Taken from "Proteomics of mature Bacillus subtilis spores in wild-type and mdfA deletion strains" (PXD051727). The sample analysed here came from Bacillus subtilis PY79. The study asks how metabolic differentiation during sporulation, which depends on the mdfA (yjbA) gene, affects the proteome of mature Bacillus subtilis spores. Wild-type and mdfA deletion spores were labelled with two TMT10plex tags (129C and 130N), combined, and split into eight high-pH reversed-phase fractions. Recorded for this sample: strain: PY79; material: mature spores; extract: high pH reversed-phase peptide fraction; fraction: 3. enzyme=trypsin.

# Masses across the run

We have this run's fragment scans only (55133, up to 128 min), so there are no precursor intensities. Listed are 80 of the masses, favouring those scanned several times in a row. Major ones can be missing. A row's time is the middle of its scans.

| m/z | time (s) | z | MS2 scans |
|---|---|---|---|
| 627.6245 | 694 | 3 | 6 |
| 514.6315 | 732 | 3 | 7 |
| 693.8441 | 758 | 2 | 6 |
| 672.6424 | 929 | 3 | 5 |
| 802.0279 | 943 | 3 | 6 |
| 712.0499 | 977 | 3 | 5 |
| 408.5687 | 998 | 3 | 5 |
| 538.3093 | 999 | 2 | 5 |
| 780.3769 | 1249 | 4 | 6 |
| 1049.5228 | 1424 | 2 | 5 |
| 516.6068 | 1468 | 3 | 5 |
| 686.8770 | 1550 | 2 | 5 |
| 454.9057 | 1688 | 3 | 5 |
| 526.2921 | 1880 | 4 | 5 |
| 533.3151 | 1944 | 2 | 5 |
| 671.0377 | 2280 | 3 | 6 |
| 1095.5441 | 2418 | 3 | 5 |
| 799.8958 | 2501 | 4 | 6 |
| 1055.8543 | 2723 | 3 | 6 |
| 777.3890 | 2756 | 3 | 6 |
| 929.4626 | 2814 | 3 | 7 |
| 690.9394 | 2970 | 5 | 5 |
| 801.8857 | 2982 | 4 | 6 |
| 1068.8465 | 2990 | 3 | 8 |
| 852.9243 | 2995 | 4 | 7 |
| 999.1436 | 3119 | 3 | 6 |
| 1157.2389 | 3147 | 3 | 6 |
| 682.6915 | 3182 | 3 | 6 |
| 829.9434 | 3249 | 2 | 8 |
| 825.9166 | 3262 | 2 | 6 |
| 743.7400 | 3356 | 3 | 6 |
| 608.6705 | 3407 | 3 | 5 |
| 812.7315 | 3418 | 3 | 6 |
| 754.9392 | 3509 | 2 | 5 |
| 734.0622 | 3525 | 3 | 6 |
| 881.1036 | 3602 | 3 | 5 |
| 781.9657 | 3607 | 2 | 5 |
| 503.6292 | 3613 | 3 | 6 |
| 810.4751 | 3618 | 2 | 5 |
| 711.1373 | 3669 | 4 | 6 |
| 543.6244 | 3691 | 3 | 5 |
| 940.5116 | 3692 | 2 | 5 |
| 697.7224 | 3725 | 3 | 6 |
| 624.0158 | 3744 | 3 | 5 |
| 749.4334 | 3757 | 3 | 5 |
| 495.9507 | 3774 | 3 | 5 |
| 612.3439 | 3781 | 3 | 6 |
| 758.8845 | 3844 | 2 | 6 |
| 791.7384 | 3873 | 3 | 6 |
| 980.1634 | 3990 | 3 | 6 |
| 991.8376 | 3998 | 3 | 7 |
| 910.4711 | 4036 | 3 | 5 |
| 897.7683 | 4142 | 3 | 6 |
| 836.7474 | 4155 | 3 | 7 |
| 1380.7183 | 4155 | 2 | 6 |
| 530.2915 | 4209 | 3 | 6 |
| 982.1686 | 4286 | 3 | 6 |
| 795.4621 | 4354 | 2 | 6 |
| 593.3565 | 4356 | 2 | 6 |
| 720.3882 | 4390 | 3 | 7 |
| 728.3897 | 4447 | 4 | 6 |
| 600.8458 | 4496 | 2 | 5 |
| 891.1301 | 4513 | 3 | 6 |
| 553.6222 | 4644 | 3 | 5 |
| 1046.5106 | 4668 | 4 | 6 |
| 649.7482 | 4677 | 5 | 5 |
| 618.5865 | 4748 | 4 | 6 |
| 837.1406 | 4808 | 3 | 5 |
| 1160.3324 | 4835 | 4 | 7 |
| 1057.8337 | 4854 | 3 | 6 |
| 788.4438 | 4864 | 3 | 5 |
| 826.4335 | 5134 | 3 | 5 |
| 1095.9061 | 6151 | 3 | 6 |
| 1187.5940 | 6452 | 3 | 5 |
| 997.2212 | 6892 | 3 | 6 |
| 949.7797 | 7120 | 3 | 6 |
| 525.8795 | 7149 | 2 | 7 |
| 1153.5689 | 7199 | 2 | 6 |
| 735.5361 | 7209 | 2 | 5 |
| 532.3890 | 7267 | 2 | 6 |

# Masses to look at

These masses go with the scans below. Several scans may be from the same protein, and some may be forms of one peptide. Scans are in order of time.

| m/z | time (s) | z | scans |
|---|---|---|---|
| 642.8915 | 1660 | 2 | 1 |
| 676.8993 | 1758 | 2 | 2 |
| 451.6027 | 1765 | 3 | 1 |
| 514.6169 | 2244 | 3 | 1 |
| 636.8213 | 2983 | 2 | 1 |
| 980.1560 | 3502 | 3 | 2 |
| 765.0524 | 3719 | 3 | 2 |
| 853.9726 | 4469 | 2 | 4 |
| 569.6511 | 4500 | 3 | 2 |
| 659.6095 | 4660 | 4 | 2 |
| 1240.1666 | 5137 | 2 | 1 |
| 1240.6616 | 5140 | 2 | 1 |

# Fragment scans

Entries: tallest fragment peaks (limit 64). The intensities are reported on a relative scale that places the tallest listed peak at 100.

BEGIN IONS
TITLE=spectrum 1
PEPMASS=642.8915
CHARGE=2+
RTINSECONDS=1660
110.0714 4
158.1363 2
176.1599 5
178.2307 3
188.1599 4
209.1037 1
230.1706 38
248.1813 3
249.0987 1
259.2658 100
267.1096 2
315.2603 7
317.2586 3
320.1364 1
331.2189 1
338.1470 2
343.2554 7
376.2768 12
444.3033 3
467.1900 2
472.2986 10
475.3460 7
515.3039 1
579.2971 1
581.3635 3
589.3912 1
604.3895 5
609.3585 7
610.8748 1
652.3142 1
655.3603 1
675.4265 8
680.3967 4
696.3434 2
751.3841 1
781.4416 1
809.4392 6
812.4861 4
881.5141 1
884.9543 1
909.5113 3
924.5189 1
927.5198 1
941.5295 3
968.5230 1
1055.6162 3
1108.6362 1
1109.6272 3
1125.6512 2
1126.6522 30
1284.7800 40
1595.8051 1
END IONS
What it could be: {"[TMT6plex]-IEHAEVK[TMT6plex] with an M+1 precursor": "almost certain, 99%"}
Protein: Uncharacterized acyl--CoA ligase YtcI (ytcI, C0SPB0)
Fragment annotation: y1 (376.28) | y2 (475.35) | y3 (604.39) | y4 (675.43) | y5 (812.49) | y6 (941.53) | b1 (343.26) | b2 (472.30) | b3 (609.36) | b4 (680.40) | b5 (809.44) | a1 (315.26) | a2 (444.30) | a3 (581.36) | a5 (781.44) | int EHA-H2O (320.14) | int EHA (338.15) | int EHAE (467.19) | Imm-H (110.07) | cleaved tag (230.17)

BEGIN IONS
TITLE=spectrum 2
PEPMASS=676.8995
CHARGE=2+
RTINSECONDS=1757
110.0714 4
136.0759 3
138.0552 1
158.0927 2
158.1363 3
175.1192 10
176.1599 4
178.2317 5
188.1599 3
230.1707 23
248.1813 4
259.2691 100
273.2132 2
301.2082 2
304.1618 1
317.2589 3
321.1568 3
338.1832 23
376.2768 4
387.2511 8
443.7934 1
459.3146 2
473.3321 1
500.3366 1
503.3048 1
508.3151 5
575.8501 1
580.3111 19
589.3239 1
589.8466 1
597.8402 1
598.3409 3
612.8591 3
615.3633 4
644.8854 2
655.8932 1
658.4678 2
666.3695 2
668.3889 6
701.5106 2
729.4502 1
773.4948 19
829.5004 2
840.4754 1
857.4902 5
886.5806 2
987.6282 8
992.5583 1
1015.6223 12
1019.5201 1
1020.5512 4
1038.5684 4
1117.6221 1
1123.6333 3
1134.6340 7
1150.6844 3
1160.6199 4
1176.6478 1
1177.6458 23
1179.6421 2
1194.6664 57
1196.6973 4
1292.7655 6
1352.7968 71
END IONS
What it could be: {"[TMT6plex]-AK[TMT6plex]DLEYR": "almost certain, 99%"}
Protein: Uncharacterized acyl--CoA ligase YtcI (ytcI, C0SPB0)
Fragment annotation: y1 (175.12) | y2 (338.18) | y4 (580.31) | b1 (301.21) | b2 (658.47) | b3 (773.49) | b4 (886.58) | b4²⁺ (443.79) | b5 (1015.62) | b5²⁺ (508.32) | b6²⁺ (589.85) | y1-NH3 (158.09) | y2-NH3 (321.16) | a1 (273.21) | a5 (987.63) | parent-NH3²⁺ (668.39) | parent (1352.80) | Imm-Y (136.08) | cleaved tag (230.17)

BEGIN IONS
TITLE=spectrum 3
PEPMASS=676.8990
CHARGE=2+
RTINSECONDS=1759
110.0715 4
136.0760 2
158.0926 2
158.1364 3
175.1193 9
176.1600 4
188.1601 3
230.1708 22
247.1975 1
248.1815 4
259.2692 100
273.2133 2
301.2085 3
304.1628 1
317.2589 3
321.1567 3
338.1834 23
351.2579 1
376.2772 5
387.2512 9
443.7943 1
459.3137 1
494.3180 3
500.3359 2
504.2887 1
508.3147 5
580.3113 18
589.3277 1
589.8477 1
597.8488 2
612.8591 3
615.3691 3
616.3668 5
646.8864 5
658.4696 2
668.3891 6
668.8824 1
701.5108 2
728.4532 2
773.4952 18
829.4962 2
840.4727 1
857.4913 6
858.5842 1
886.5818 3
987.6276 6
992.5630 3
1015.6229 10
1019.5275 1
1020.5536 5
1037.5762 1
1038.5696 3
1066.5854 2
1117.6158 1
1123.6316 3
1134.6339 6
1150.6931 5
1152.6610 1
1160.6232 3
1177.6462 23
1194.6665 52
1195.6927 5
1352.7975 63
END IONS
Same precursor as scan 2 and at about the same time. Shared peaks include that scan's b4, b4²⁺, b5, b5²⁺, b6²⁺, y1, y2 and y4.
What it could be: {"[TMT6plex]-AK[TMT6plex]DLEYR": "almost certain, 99%"}
Protein: Uncharacterized acyl--CoA ligase YtcI (ytcI, C0SPB0)
Fragment annotation: y1 (175.12) | y2 (338.18) | y4 (580.31) | b1 (301.21) | b2 (658.47) | b3 (773.50) | b4 (886.58) | b4²⁺ (443.79) | b5 (1015.62) | b5²⁺ (508.31) | b6²⁺ (589.85) | y1-NH3 (158.09) | y2-NH3 (321.16) | a1 (273.21) | a4 (858.58) | a5 (987.63) | parent-NH3²⁺ (668.39) | parent (1352.80) | Imm-Y (136.08) | cleaved tag (230.17)

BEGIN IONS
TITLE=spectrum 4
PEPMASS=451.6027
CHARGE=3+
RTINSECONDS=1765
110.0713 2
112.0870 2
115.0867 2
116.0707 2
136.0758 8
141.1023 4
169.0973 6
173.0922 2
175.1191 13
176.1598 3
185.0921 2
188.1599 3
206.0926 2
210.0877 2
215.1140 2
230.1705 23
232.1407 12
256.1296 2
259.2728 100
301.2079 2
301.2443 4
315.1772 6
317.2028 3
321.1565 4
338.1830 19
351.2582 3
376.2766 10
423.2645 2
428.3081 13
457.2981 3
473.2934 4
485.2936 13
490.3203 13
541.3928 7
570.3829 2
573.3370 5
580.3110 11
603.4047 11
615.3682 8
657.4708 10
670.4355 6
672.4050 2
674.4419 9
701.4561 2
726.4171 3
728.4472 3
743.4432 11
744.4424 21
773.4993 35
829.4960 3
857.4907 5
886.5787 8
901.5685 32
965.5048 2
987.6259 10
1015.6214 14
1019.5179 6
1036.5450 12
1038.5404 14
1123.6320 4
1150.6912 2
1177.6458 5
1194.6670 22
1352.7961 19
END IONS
Same neutral mass as scan 2, at another charge and at about the same time. The peaks in common include scan 2's b1, b3, b4, b5, y1, y2 and y4.
What it could be: {"[TMT6plex]-AK[TMT6plex]DLEYR": "almost certain, 99%"}
Protein: Uncharacterized acyl--CoA ligase YtcI (ytcI, C0SPB0)
Fragment annotation: y1 (175.12) | y2 (338.18) | y4 (580.31) | b1 (301.21) | b3 (773.50) | b4 (886.58) | b5 (1015.62) | y2-NH3 (321.16) | a5 (987.63) | parent (1352.80) | Imm-R-NH3 (112.09) | Imm-Y (136.08) | cleaved tag (230.17)

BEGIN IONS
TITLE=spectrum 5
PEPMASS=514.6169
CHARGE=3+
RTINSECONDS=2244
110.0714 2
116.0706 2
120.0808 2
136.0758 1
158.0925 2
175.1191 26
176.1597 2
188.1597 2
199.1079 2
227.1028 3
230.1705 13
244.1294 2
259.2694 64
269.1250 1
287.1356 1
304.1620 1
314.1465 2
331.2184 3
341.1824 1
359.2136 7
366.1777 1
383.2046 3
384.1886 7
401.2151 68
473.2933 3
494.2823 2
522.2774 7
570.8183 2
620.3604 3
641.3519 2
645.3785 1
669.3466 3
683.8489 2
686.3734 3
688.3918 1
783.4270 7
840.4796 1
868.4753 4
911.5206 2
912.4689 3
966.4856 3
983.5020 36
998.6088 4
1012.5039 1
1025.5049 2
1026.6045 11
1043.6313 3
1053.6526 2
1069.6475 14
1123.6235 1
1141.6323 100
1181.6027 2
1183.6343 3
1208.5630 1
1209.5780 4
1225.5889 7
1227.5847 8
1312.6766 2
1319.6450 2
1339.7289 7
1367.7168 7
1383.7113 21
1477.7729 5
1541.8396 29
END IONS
What it could be: {"[TMT6plex]-EYFK[TMT6plex]DPER": "almost certain, 99%"}
Protein: Uncharacterized acyl--CoA ligase YtcI (ytcI, C0SPB0)
Fragment annotation: y1 (175.12) | y2 (304.16) | y3 (401.22) | y7 (1183.63) | b1 (359.21) | b2 (522.28) | b3 (669.35) | b4 (1026.60) | b5 (1141.63) | b7 (1367.72) | y1-NH3 (158.09) | y2-NH3 (287.14) | y3-H2O (383.20) | y3-NH3 (384.19) | b5-H2O (1123.62) | a1 (331.22) | a2 (494.28) | a3 (641.35) | a4 (998.61) | a7 (1339.73) | parent (1541.84) | int PE-CO (199.11) | int PE (227.10) | int K[TMT6plex]D (473.29) | int FK[TMT6plex]D (620.36) | int YFK[TMT6plex]D (783.43) | Imm-F (120.08) | Imm-Y (136.08) | cleaved tag (230.17)

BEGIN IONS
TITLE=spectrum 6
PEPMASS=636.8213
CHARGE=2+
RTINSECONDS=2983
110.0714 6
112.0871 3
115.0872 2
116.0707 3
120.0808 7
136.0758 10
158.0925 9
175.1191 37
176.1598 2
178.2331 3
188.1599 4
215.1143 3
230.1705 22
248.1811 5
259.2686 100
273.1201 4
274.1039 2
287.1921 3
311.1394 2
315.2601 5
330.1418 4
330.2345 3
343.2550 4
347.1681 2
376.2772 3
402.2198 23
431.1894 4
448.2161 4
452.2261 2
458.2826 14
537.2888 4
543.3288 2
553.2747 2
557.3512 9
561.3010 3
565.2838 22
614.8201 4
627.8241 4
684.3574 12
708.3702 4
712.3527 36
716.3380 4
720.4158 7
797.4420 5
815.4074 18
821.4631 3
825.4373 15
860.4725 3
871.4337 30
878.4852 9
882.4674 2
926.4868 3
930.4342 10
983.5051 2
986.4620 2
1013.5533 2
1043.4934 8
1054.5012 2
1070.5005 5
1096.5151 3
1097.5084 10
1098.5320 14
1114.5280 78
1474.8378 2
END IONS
What it could be: {"[TMT6plex]-GDYFLTGDR": "highly likely, 90%"}
Protein: Uncharacterized acyl--CoA ligase YtcI (ytcI, C0SPB0)
Fragment annotation: y1 (175.12) | y3 (347.17) | y4 (448.22) | y5 (561.30) | y6 (708.37) | y7 (871.43) | y8 (986.46) | b1 (287.19) | b2 (402.22) | b3 (565.28) | b4 (712.35) | b5 (825.44) | b6 (926.49) | b7 (983.51) | b8 (1098.53) | y1-NH3 (158.09) | y2-NH3 (273.12) | y3-NH3 (330.14) | y4-NH3 (431.19) | a3 (537.29) | a4 (684.36) | a5 (797.44) | parent-H2O²⁺ (627.82) | int TGD (274.10) | Imm-R-NH3 (112.09) | Imm-F (120.08) | Imm-Y (136.08) | cleaved tag (230.17)

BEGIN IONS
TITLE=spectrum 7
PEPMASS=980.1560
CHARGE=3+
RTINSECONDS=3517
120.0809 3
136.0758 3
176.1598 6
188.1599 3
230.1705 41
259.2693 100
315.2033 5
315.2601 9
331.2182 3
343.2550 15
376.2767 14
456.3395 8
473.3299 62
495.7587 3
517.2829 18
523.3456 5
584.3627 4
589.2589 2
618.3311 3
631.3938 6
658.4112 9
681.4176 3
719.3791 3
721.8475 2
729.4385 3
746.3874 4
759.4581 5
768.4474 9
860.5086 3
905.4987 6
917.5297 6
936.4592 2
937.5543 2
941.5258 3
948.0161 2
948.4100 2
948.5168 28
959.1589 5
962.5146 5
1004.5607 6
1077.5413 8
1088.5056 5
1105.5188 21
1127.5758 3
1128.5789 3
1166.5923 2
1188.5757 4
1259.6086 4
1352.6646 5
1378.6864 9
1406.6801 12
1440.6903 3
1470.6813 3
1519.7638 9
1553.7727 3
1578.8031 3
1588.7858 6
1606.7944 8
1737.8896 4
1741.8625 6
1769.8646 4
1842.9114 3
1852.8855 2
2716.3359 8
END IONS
What it could be: {"[TMT6plex]-TADTTRDDM[Oxidation]AFLSYTSGTTGQPK[TMT6plex]": "almost certain, 99%"}
Protein: Uncharacterized acyl--CoA ligase YtcI (ytcI, C0SPB0)
Fragment annotation: y1 (376.28) | y2 (473.33) | y4 (658.41) | y5 (759.46) | y6 (860.51) | y7 (917.53) | y8 (1004.56) | b1 (331.22) | b3 (517.28) | b4 (618.33) | b5 (719.38) | b7²⁺ (495.76) | b11 (1470.68) | y3-NH3 (584.36) | b8-NH3 (1088.51) | b9-CH4SO (1188.58) | b10-CH4SO (1259.61) | b11-CH4SO (1406.68) | b12-CH4SO (1519.76) | b13-CH4SO (1606.79) | b14-CH4SO (1769.86) | Imm-F (120.08) | Imm-Y (136.08) | cleaved tag (230.17)

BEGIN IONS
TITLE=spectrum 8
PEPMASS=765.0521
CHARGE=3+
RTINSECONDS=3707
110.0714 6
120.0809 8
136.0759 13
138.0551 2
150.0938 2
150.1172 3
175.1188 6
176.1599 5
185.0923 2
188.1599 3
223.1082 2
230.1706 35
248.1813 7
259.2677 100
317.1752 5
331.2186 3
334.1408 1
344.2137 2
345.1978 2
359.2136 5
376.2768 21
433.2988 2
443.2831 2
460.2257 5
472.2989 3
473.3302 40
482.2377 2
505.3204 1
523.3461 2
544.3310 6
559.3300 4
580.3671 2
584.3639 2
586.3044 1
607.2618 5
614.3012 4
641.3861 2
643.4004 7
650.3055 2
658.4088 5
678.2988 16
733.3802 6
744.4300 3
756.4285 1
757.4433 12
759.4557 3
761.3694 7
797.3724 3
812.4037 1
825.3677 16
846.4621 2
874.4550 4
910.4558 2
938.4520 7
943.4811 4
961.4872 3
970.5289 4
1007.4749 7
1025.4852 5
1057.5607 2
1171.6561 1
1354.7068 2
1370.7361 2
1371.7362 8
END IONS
Compared with scan 7, this peptide measures about 645.31 Da lighter. Shared peaks include scan 7's y1, y2, y4 and y5. Moved by the same mass: that scan's b11 to 825.37 (b5 here).
What it could be: {"[TMT6plex]-DDM[Oxidation]AFLSYTSGTTGQPK[TMT6plex]": "almost certain, 99%"}
Protein: Uncharacterized acyl--CoA ligase YtcI (ytcI, C0SPB0)
Fragment annotation: y1 (376.28) | y2 (473.33) | y4 (658.41) | y5 (759.46) | b1 (345.20) | b2 (460.23) | b3 (607.26) | b4 (678.30) | b5 (825.37) | b6 (938.45) | b7 (1025.49) | y3-NH3 (584.36) | y4-NH3 (641.39) | b4-CH4SO (614.30) | b5-CH4SO (761.37) | b6-CH4SO (874.46) | b7-CH4SO (961.49) | b7-H2O (1007.47) | a4 (650.31) | a5 (797.37) | a6 (910.46) | Imm-F (120.08) | Imm-Y (136.08) | cleaved tag (230.17)

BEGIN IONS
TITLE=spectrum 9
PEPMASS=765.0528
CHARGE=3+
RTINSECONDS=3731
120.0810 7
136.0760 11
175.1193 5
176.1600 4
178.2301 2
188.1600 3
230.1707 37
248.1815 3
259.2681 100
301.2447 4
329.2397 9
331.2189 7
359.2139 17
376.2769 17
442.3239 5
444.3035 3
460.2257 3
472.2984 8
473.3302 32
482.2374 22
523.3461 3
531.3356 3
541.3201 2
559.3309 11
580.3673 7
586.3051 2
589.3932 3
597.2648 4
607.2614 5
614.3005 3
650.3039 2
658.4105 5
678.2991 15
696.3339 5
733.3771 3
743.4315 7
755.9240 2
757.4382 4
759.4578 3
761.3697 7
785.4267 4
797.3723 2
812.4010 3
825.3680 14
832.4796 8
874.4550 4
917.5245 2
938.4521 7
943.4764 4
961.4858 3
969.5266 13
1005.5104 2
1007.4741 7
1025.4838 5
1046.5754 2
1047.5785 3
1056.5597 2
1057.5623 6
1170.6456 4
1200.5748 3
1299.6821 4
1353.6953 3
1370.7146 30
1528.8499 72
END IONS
Same precursor as scan 8 and at about the same time. The peaks in common include that scan's b4, b5, b6, b7, y1, y2, y4 and y5.
What it could be: {"[TMT6plex]-DDM[Oxidation]AFLSYTSGTTGQPK[TMT6plex]": "almost certain, 99%"}
Protein: Uncharacterized acyl--CoA ligase YtcI (ytcI, C0SPB0)
Fragment annotation: y1 (376.28) | y2 (473.33) | y4 (658.41) | y5 (759.46) | y7 (917.52) | b2 (460.23) | b3 (607.26) | b4 (678.30) | b5 (825.37) | b6 (938.45) | b7 (1025.48) | b4-CH4SO (614.30) | b5-CH4SO (761.37) | b6-CH4SO (874.46) | b7-CH4SO (961.49) | b7-H2O (1007.47) | a4 (650.30) | a5 (797.37) | Imm-F (120.08) | Imm-Y (136.08) | cleaved tag (230.17)
Further peaks fit a co-eluting peptide: [TMT6plex]-ELSPEYGFK[TMT6plex] (2+), giving b2 (472.30) | y2 (523.35) | b3 (559.33) | y3 (580.37) | y4 (743.43) | b5 (785.43) | y6 (969.53) | b7 (1005.51) | y7 (1056.56)

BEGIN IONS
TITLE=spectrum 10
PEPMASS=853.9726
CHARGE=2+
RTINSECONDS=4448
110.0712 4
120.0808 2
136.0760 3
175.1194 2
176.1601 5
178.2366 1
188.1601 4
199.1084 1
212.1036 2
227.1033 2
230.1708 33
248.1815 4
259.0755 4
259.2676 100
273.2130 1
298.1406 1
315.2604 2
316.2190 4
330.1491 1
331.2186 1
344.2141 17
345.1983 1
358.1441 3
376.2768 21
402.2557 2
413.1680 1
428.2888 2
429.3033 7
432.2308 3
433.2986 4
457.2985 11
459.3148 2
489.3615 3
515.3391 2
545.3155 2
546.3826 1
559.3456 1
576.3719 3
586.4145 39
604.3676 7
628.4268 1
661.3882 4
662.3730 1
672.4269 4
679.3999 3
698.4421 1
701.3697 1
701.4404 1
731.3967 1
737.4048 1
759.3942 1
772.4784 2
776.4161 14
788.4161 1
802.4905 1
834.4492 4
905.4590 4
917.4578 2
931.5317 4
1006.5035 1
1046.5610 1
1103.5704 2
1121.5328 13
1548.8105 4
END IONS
What it could be: {"[TMT6plex]-TALLWEDESGK[TMT6plex]": "highly likely, 90%"}
Protein: Uncharacterized acyl--CoA ligase YtcI (ytcI, C0SPB0)
Fragment annotation: y1 (376.28) | y2 (433.30) | b1 (331.22) | b2 (402.26) | b3 (515.34) | b4 (628.43) | cleaved tag (230.17)

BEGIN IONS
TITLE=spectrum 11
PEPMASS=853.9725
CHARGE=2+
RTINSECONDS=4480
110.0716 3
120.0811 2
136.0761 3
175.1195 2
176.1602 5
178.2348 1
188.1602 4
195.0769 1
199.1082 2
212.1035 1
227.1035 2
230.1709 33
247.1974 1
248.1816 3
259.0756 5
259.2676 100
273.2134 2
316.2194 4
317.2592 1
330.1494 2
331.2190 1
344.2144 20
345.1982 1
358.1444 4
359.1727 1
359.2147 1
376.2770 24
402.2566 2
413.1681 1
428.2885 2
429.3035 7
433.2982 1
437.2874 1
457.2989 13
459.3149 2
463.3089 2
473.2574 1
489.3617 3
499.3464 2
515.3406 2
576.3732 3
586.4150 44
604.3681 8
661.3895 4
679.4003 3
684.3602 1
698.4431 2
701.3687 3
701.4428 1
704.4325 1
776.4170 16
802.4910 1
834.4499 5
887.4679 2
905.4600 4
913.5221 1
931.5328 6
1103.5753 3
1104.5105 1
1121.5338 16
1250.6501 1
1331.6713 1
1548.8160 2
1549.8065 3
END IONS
The same precursor as scan 10. Shared peaks include scan 10's b1, b2, b3, y1 and y2.
What it could be: {"[TMT6plex]-TALLWEDESGK[TMT6plex]": "highly likely, 90%"}
Protein: Uncharacterized acyl--CoA ligase YtcI (ytcI, C0SPB0)
Fragment annotation: y1 (376.28) | y2 (433.30) | b1 (331.22) | b2 (402.26) | b3 (515.34) | b10 (1331.67) | cleaved tag (230.17)

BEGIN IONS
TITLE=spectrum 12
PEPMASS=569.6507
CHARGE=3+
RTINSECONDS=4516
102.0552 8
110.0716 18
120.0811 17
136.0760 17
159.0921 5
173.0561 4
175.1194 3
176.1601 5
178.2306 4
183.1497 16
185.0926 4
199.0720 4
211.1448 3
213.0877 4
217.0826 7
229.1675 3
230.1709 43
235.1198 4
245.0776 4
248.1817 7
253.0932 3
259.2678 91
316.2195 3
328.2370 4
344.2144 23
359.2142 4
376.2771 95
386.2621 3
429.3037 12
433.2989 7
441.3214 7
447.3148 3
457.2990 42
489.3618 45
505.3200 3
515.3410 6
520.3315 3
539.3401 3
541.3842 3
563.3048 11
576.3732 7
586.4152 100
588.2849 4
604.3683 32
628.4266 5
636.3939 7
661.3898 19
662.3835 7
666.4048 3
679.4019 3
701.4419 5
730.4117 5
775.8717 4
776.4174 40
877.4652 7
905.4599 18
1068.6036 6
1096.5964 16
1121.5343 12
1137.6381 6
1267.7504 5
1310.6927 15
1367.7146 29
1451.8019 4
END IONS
The same neutral mass as scan 11, at another charge. The peaks in common include that scan's b3, y1 and y2.
What it could be: {"[TMT6plex]-TALLWEDESGK[TMT6plex]": "highly likely, 90%"}
Protein: Uncharacterized acyl--CoA ligase YtcI (ytcI, C0SPB0)
Fragment annotation: y1 (376.28) | y2 (433.30) | y3 (520.33) | b3 (515.34) | b4 (628.43) | Imm-E (102.06) | Imm-W (159.09) | cleaved tag (230.17)

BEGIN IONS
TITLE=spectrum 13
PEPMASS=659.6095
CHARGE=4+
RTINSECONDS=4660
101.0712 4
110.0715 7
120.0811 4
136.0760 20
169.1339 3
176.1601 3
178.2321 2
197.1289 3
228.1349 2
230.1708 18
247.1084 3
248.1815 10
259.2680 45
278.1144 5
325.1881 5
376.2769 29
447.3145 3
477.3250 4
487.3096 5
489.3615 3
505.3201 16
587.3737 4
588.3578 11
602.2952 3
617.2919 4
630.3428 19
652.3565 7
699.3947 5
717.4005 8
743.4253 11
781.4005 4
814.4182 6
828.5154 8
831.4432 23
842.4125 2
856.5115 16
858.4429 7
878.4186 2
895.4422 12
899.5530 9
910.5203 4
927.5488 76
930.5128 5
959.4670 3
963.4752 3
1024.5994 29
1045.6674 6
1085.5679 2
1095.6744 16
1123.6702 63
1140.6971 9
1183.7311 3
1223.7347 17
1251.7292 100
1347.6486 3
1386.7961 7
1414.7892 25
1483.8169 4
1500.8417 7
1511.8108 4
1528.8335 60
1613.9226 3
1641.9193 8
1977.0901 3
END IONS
What it could be: {"[TMT6plex]-REDLIAPVQYNLVNEM[Oxidation]EK[TMT6plex]": "almost certain, 99%"}
Protein: Uncharacterized acyl--CoA ligase YtcI (ytcI, C0SPB0)
Fragment annotation: y1 (376.28) | y2 (505.32) | y3 (652.36) | y4 (781.40) | y5 (895.44) | b3 (630.34) | b4 (743.43) | b5 (856.51) | b6 (927.55) | b7 (1024.60) | b8 (1123.67) | b9 (1251.73) | b10 (1414.79) | b11 (1528.83) | b12 (1641.92) | y2-H2O (487.31) | y3-CH4SO (588.36) | y4-CH4SO (717.40) | y5-CH4SO (831.44) | y5-NH3 (878.42) | y6-CH4SO (930.51) | b6-NH3 (910.52) | b11-NH3 (1511.81) | a5 (828.52) | a6 (899.55) | a8 (1095.67) | a9 (1223.73) | a10 (1386.80) | a11 (1500.84) | a12 (1613.92) | int PV-CO (169.13) | int PV (197.13) | int VQ (228.13) | int YN (278.11) | int PVQ (325.19) | int PVQYN (602.30) | Imm-Q (101.07) | Imm-Y (136.08) | cleaved tag (230.17)

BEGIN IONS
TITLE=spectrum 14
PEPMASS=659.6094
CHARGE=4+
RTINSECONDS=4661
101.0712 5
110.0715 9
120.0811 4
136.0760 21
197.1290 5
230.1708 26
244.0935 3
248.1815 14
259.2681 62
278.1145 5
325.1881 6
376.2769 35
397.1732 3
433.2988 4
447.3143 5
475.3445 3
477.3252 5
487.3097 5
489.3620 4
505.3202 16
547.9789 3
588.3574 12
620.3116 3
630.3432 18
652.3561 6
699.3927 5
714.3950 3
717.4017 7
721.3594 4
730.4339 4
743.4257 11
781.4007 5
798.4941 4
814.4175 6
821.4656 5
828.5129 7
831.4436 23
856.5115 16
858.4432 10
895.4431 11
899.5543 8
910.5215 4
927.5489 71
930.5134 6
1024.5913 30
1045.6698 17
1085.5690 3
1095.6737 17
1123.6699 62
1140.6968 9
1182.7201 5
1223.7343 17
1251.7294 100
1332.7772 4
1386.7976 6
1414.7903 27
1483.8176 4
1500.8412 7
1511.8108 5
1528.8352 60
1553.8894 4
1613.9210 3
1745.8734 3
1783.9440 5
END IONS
Same precursor as scan 13 and at about the same time. Recurring here: that scan's b9, b10, b11, y1, y2, y3, y4 and y5.
What it could be: {"[TMT6plex]-REDLIAPVQYNLVNEM[Oxidation]EK[TMT6plex]": "almost certain, 99%"}
Protein: Uncharacterized acyl--CoA ligase YtcI (ytcI, C0SPB0)
Fragment annotation: y1 (376.28) | y2 (505.32) | y3 (652.36) | y4 (781.40) | y5 (895.44) | b3 (630.34) | b4 (743.43) | b5 (856.51) | b6 (927.55) | b8 (1123.67) | b9 (1251.73) | b10 (1414.79) | b11 (1528.84) | b12²⁺ (821.47) | y2-H2O (487.31) | y3-CH4SO (588.36) | y4-CH4SO (717.40) | y5-CH4SO (831.44) | y6-CH4SO (930.51) | b6-NH3 (910.52) | b10-NH3²⁺ (699.39) | b11-NH3 (1511.81) | a5 (828.51) | a6 (899.55) | a8 (1095.67) | a9 (1223.73) | a10 (1386.80) | a11 (1500.84) | int PV (197.13) | int NE (244.09) | int YN (278.11) | int PVQ (325.19) | Imm-Q (101.07) | Imm-Y (136.08) | cleaved tag (230.17)

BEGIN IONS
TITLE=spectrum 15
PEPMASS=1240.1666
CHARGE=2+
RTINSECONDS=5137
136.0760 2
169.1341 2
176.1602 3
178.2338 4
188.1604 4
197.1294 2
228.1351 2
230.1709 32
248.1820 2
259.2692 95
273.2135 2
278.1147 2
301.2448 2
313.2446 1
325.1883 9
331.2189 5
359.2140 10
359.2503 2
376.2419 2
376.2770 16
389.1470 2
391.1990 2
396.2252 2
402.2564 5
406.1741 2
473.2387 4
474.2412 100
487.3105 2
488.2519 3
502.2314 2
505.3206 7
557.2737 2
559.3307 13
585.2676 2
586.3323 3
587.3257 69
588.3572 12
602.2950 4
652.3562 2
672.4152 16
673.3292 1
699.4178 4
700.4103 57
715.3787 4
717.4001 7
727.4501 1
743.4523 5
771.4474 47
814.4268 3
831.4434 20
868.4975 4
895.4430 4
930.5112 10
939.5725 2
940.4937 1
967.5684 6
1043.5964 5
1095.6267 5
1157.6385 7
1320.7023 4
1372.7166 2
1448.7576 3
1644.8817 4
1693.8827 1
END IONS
Against scan 14, the neutral mass is about 156.09 Da lighter. Shared peaks include scan 14's y1, y2, y3 and y5. Shifted by that mass: that scan's b3 to 474.24 (b2 here), b4 to 587.33 (b3 here), b5 to 700.41 (b4 here), b6 to 771.45 (b5 here), b8 to 967.57 (b7 here).
What it could be: {"[TMT6plex]-EDLIAPVQYNLVNEM[Oxidation]EK[TMT6plex]": "almost certain, 99%"}
Protein: Uncharacterized acyl--CoA ligase YtcI (ytcI, C0SPB0)
Fragment annotation: y1 (376.28) | y2 (505.32) | y3 (652.36) | y5 (895.44) | b1 (359.21) | b2 (474.24) | b3 (587.33) | b4 (700.41) | b5 (771.45) | b6 (868.50) | b7 (967.57) | b8 (1095.63) | y1-NH3 (359.25) | y2-H2O (487.31) | y3-CH4SO (588.36) | y4-CH4SO (717.40) | y5-CH4SO (831.44) | y6-CH4SO (930.51) | y7-CH4SO (1043.60) | y8-CH4SO (1157.64) | y9-CH4SO (1320.70) | y10-CH4SO (1448.76) | y12-CH4SO (1644.88) | a1 (331.22) | a3 (559.33) | a4 (672.42) | a5 (743.45) | a7 (939.57) | int PV-CO (169.13) | int PV (197.13) | int VQ (228.14) | int YN (278.11) | int PVQ (325.19) | int VQY (391.20) | int APVQ (396.23) | int QYN (406.17) | int PVQY (488.25) | int PVQYN (602.30) | int PVQYNL (715.38) | Imm-Y (136.08) | cleaved tag (230.17)

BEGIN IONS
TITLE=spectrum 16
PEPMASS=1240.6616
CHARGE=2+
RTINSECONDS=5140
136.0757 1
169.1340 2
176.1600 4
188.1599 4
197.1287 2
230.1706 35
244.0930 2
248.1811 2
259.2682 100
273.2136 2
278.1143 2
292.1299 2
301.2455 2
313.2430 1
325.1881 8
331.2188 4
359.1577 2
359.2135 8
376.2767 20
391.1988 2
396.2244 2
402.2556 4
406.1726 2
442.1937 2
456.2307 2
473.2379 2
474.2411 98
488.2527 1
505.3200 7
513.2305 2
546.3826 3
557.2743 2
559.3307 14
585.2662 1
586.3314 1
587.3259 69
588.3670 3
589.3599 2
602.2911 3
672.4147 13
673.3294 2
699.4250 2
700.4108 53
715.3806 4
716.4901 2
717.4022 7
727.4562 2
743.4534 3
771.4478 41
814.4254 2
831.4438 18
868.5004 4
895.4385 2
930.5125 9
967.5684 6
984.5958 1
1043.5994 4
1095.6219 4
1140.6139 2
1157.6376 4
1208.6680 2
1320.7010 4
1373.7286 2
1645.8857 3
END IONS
What it could be: {"[TMT6plex]-EDLIAPVQYNLVNEM[Oxidation]EK[TMT6plex] with an M+1 precursor": "more likely than not, 80%", "[TMT6plex]-EDLIAPVQYN[Deamidated]LVNEM[Oxidation]EK[TMT6plex]": "less likely, 15%"}
The extra dalton could be deamidation or an isotope peak.
Protein: Uncharacterized acyl--CoA ligase YtcI (ytcI, C0SPB0)
Fragment annotation for the leading candidate: y1 (376.28) | y2 (505.32) | y5 (895.44) | b1 (359.21) | b2 (474.24) | b3 (587.33) | b4 (700.41) | b5 (771.45) | b6 (868.50) | b7 (967.57) | b8 (1095.62) | y4-CH4SO (717.40) | y5-CH4SO (831.44) | y6-CH4SO (930.51) | y7-CH4SO (1043.60) | y8-CH4SO (1157.64) | y9-CH4SO (1320.70) | b2-H2O (456.23) | a1 (331.22) | a3 (559.33) | a4 (672.41) | a5 (743.45) | int PV-CO (169.13) | int PV (197.13) | int NE (244.09) | int YN (278.11) | int QY (292.13) | int PVQ (325.19) | int VQY (391.20) | int APVQ (396.22) | int QYN (406.17) | int PVQY (488.25) | int PVQYN (602.29) | int PVQYNL (715.38) | Imm-Y (136.08) | cleaved tag (230.17)

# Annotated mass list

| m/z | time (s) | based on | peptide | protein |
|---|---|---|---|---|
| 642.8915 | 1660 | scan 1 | [TMT6plex]-IEHAEVK[TMT6plex] with an M+1 precursor | ytcI |
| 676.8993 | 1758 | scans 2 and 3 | [TMT6plex]-AK[TMT6plex]DLEYR | ytcI |
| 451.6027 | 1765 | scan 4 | [TMT6plex]-AK[TMT6plex]DLEYR | ytcI |
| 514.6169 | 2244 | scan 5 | [TMT6plex]-EYFK[TMT6plex]DPER | ytcI |
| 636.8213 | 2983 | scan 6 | [TMT6plex]-GDYFLTGDR | ytcI |
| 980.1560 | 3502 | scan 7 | [TMT6plex]-TADTTRDDM[Oxidation]AFLSYTSGTTGQPK[TMT6plex] | ytcI |
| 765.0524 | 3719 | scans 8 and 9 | [TMT6plex]-DDM[Oxidation]AFLSYTSGTTGQPK[TMT6plex] | ytcI |
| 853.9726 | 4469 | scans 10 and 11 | [TMT6plex]-TALLWEDESGK[TMT6plex] | ytcI |
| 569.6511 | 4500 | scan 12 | [TMT6plex]-TALLWEDESGK[TMT6plex] | ytcI |
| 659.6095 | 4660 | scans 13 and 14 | [TMT6plex]-REDLIAPVQYNLVNEM[Oxidation]EK[TMT6plex] | ytcI |
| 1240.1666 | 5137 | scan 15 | [TMT6plex]-EDLIAPVQYNLVNEM[Oxidation]EK[TMT6plex] | ytcI |
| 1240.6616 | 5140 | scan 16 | [TMT6plex]-EDLIAPVQYNLVNEM[Oxidation]EK[TMT6plex] with an M+1 precursor (uncertain) | ytcI |

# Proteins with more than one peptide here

- Scans 1, 2, 3, 4, 5, 6, 7, 8, 9, 10, 11, 12, 13, 14, 15 and 16: 9 peptides of Uncharacterized acyl--CoA ligase YtcI (ytcI, C0SPB0). These scans cover residues 4-21, 29-39, 103-116, 164-186, 380-387 and 394-402 of its 529 residues.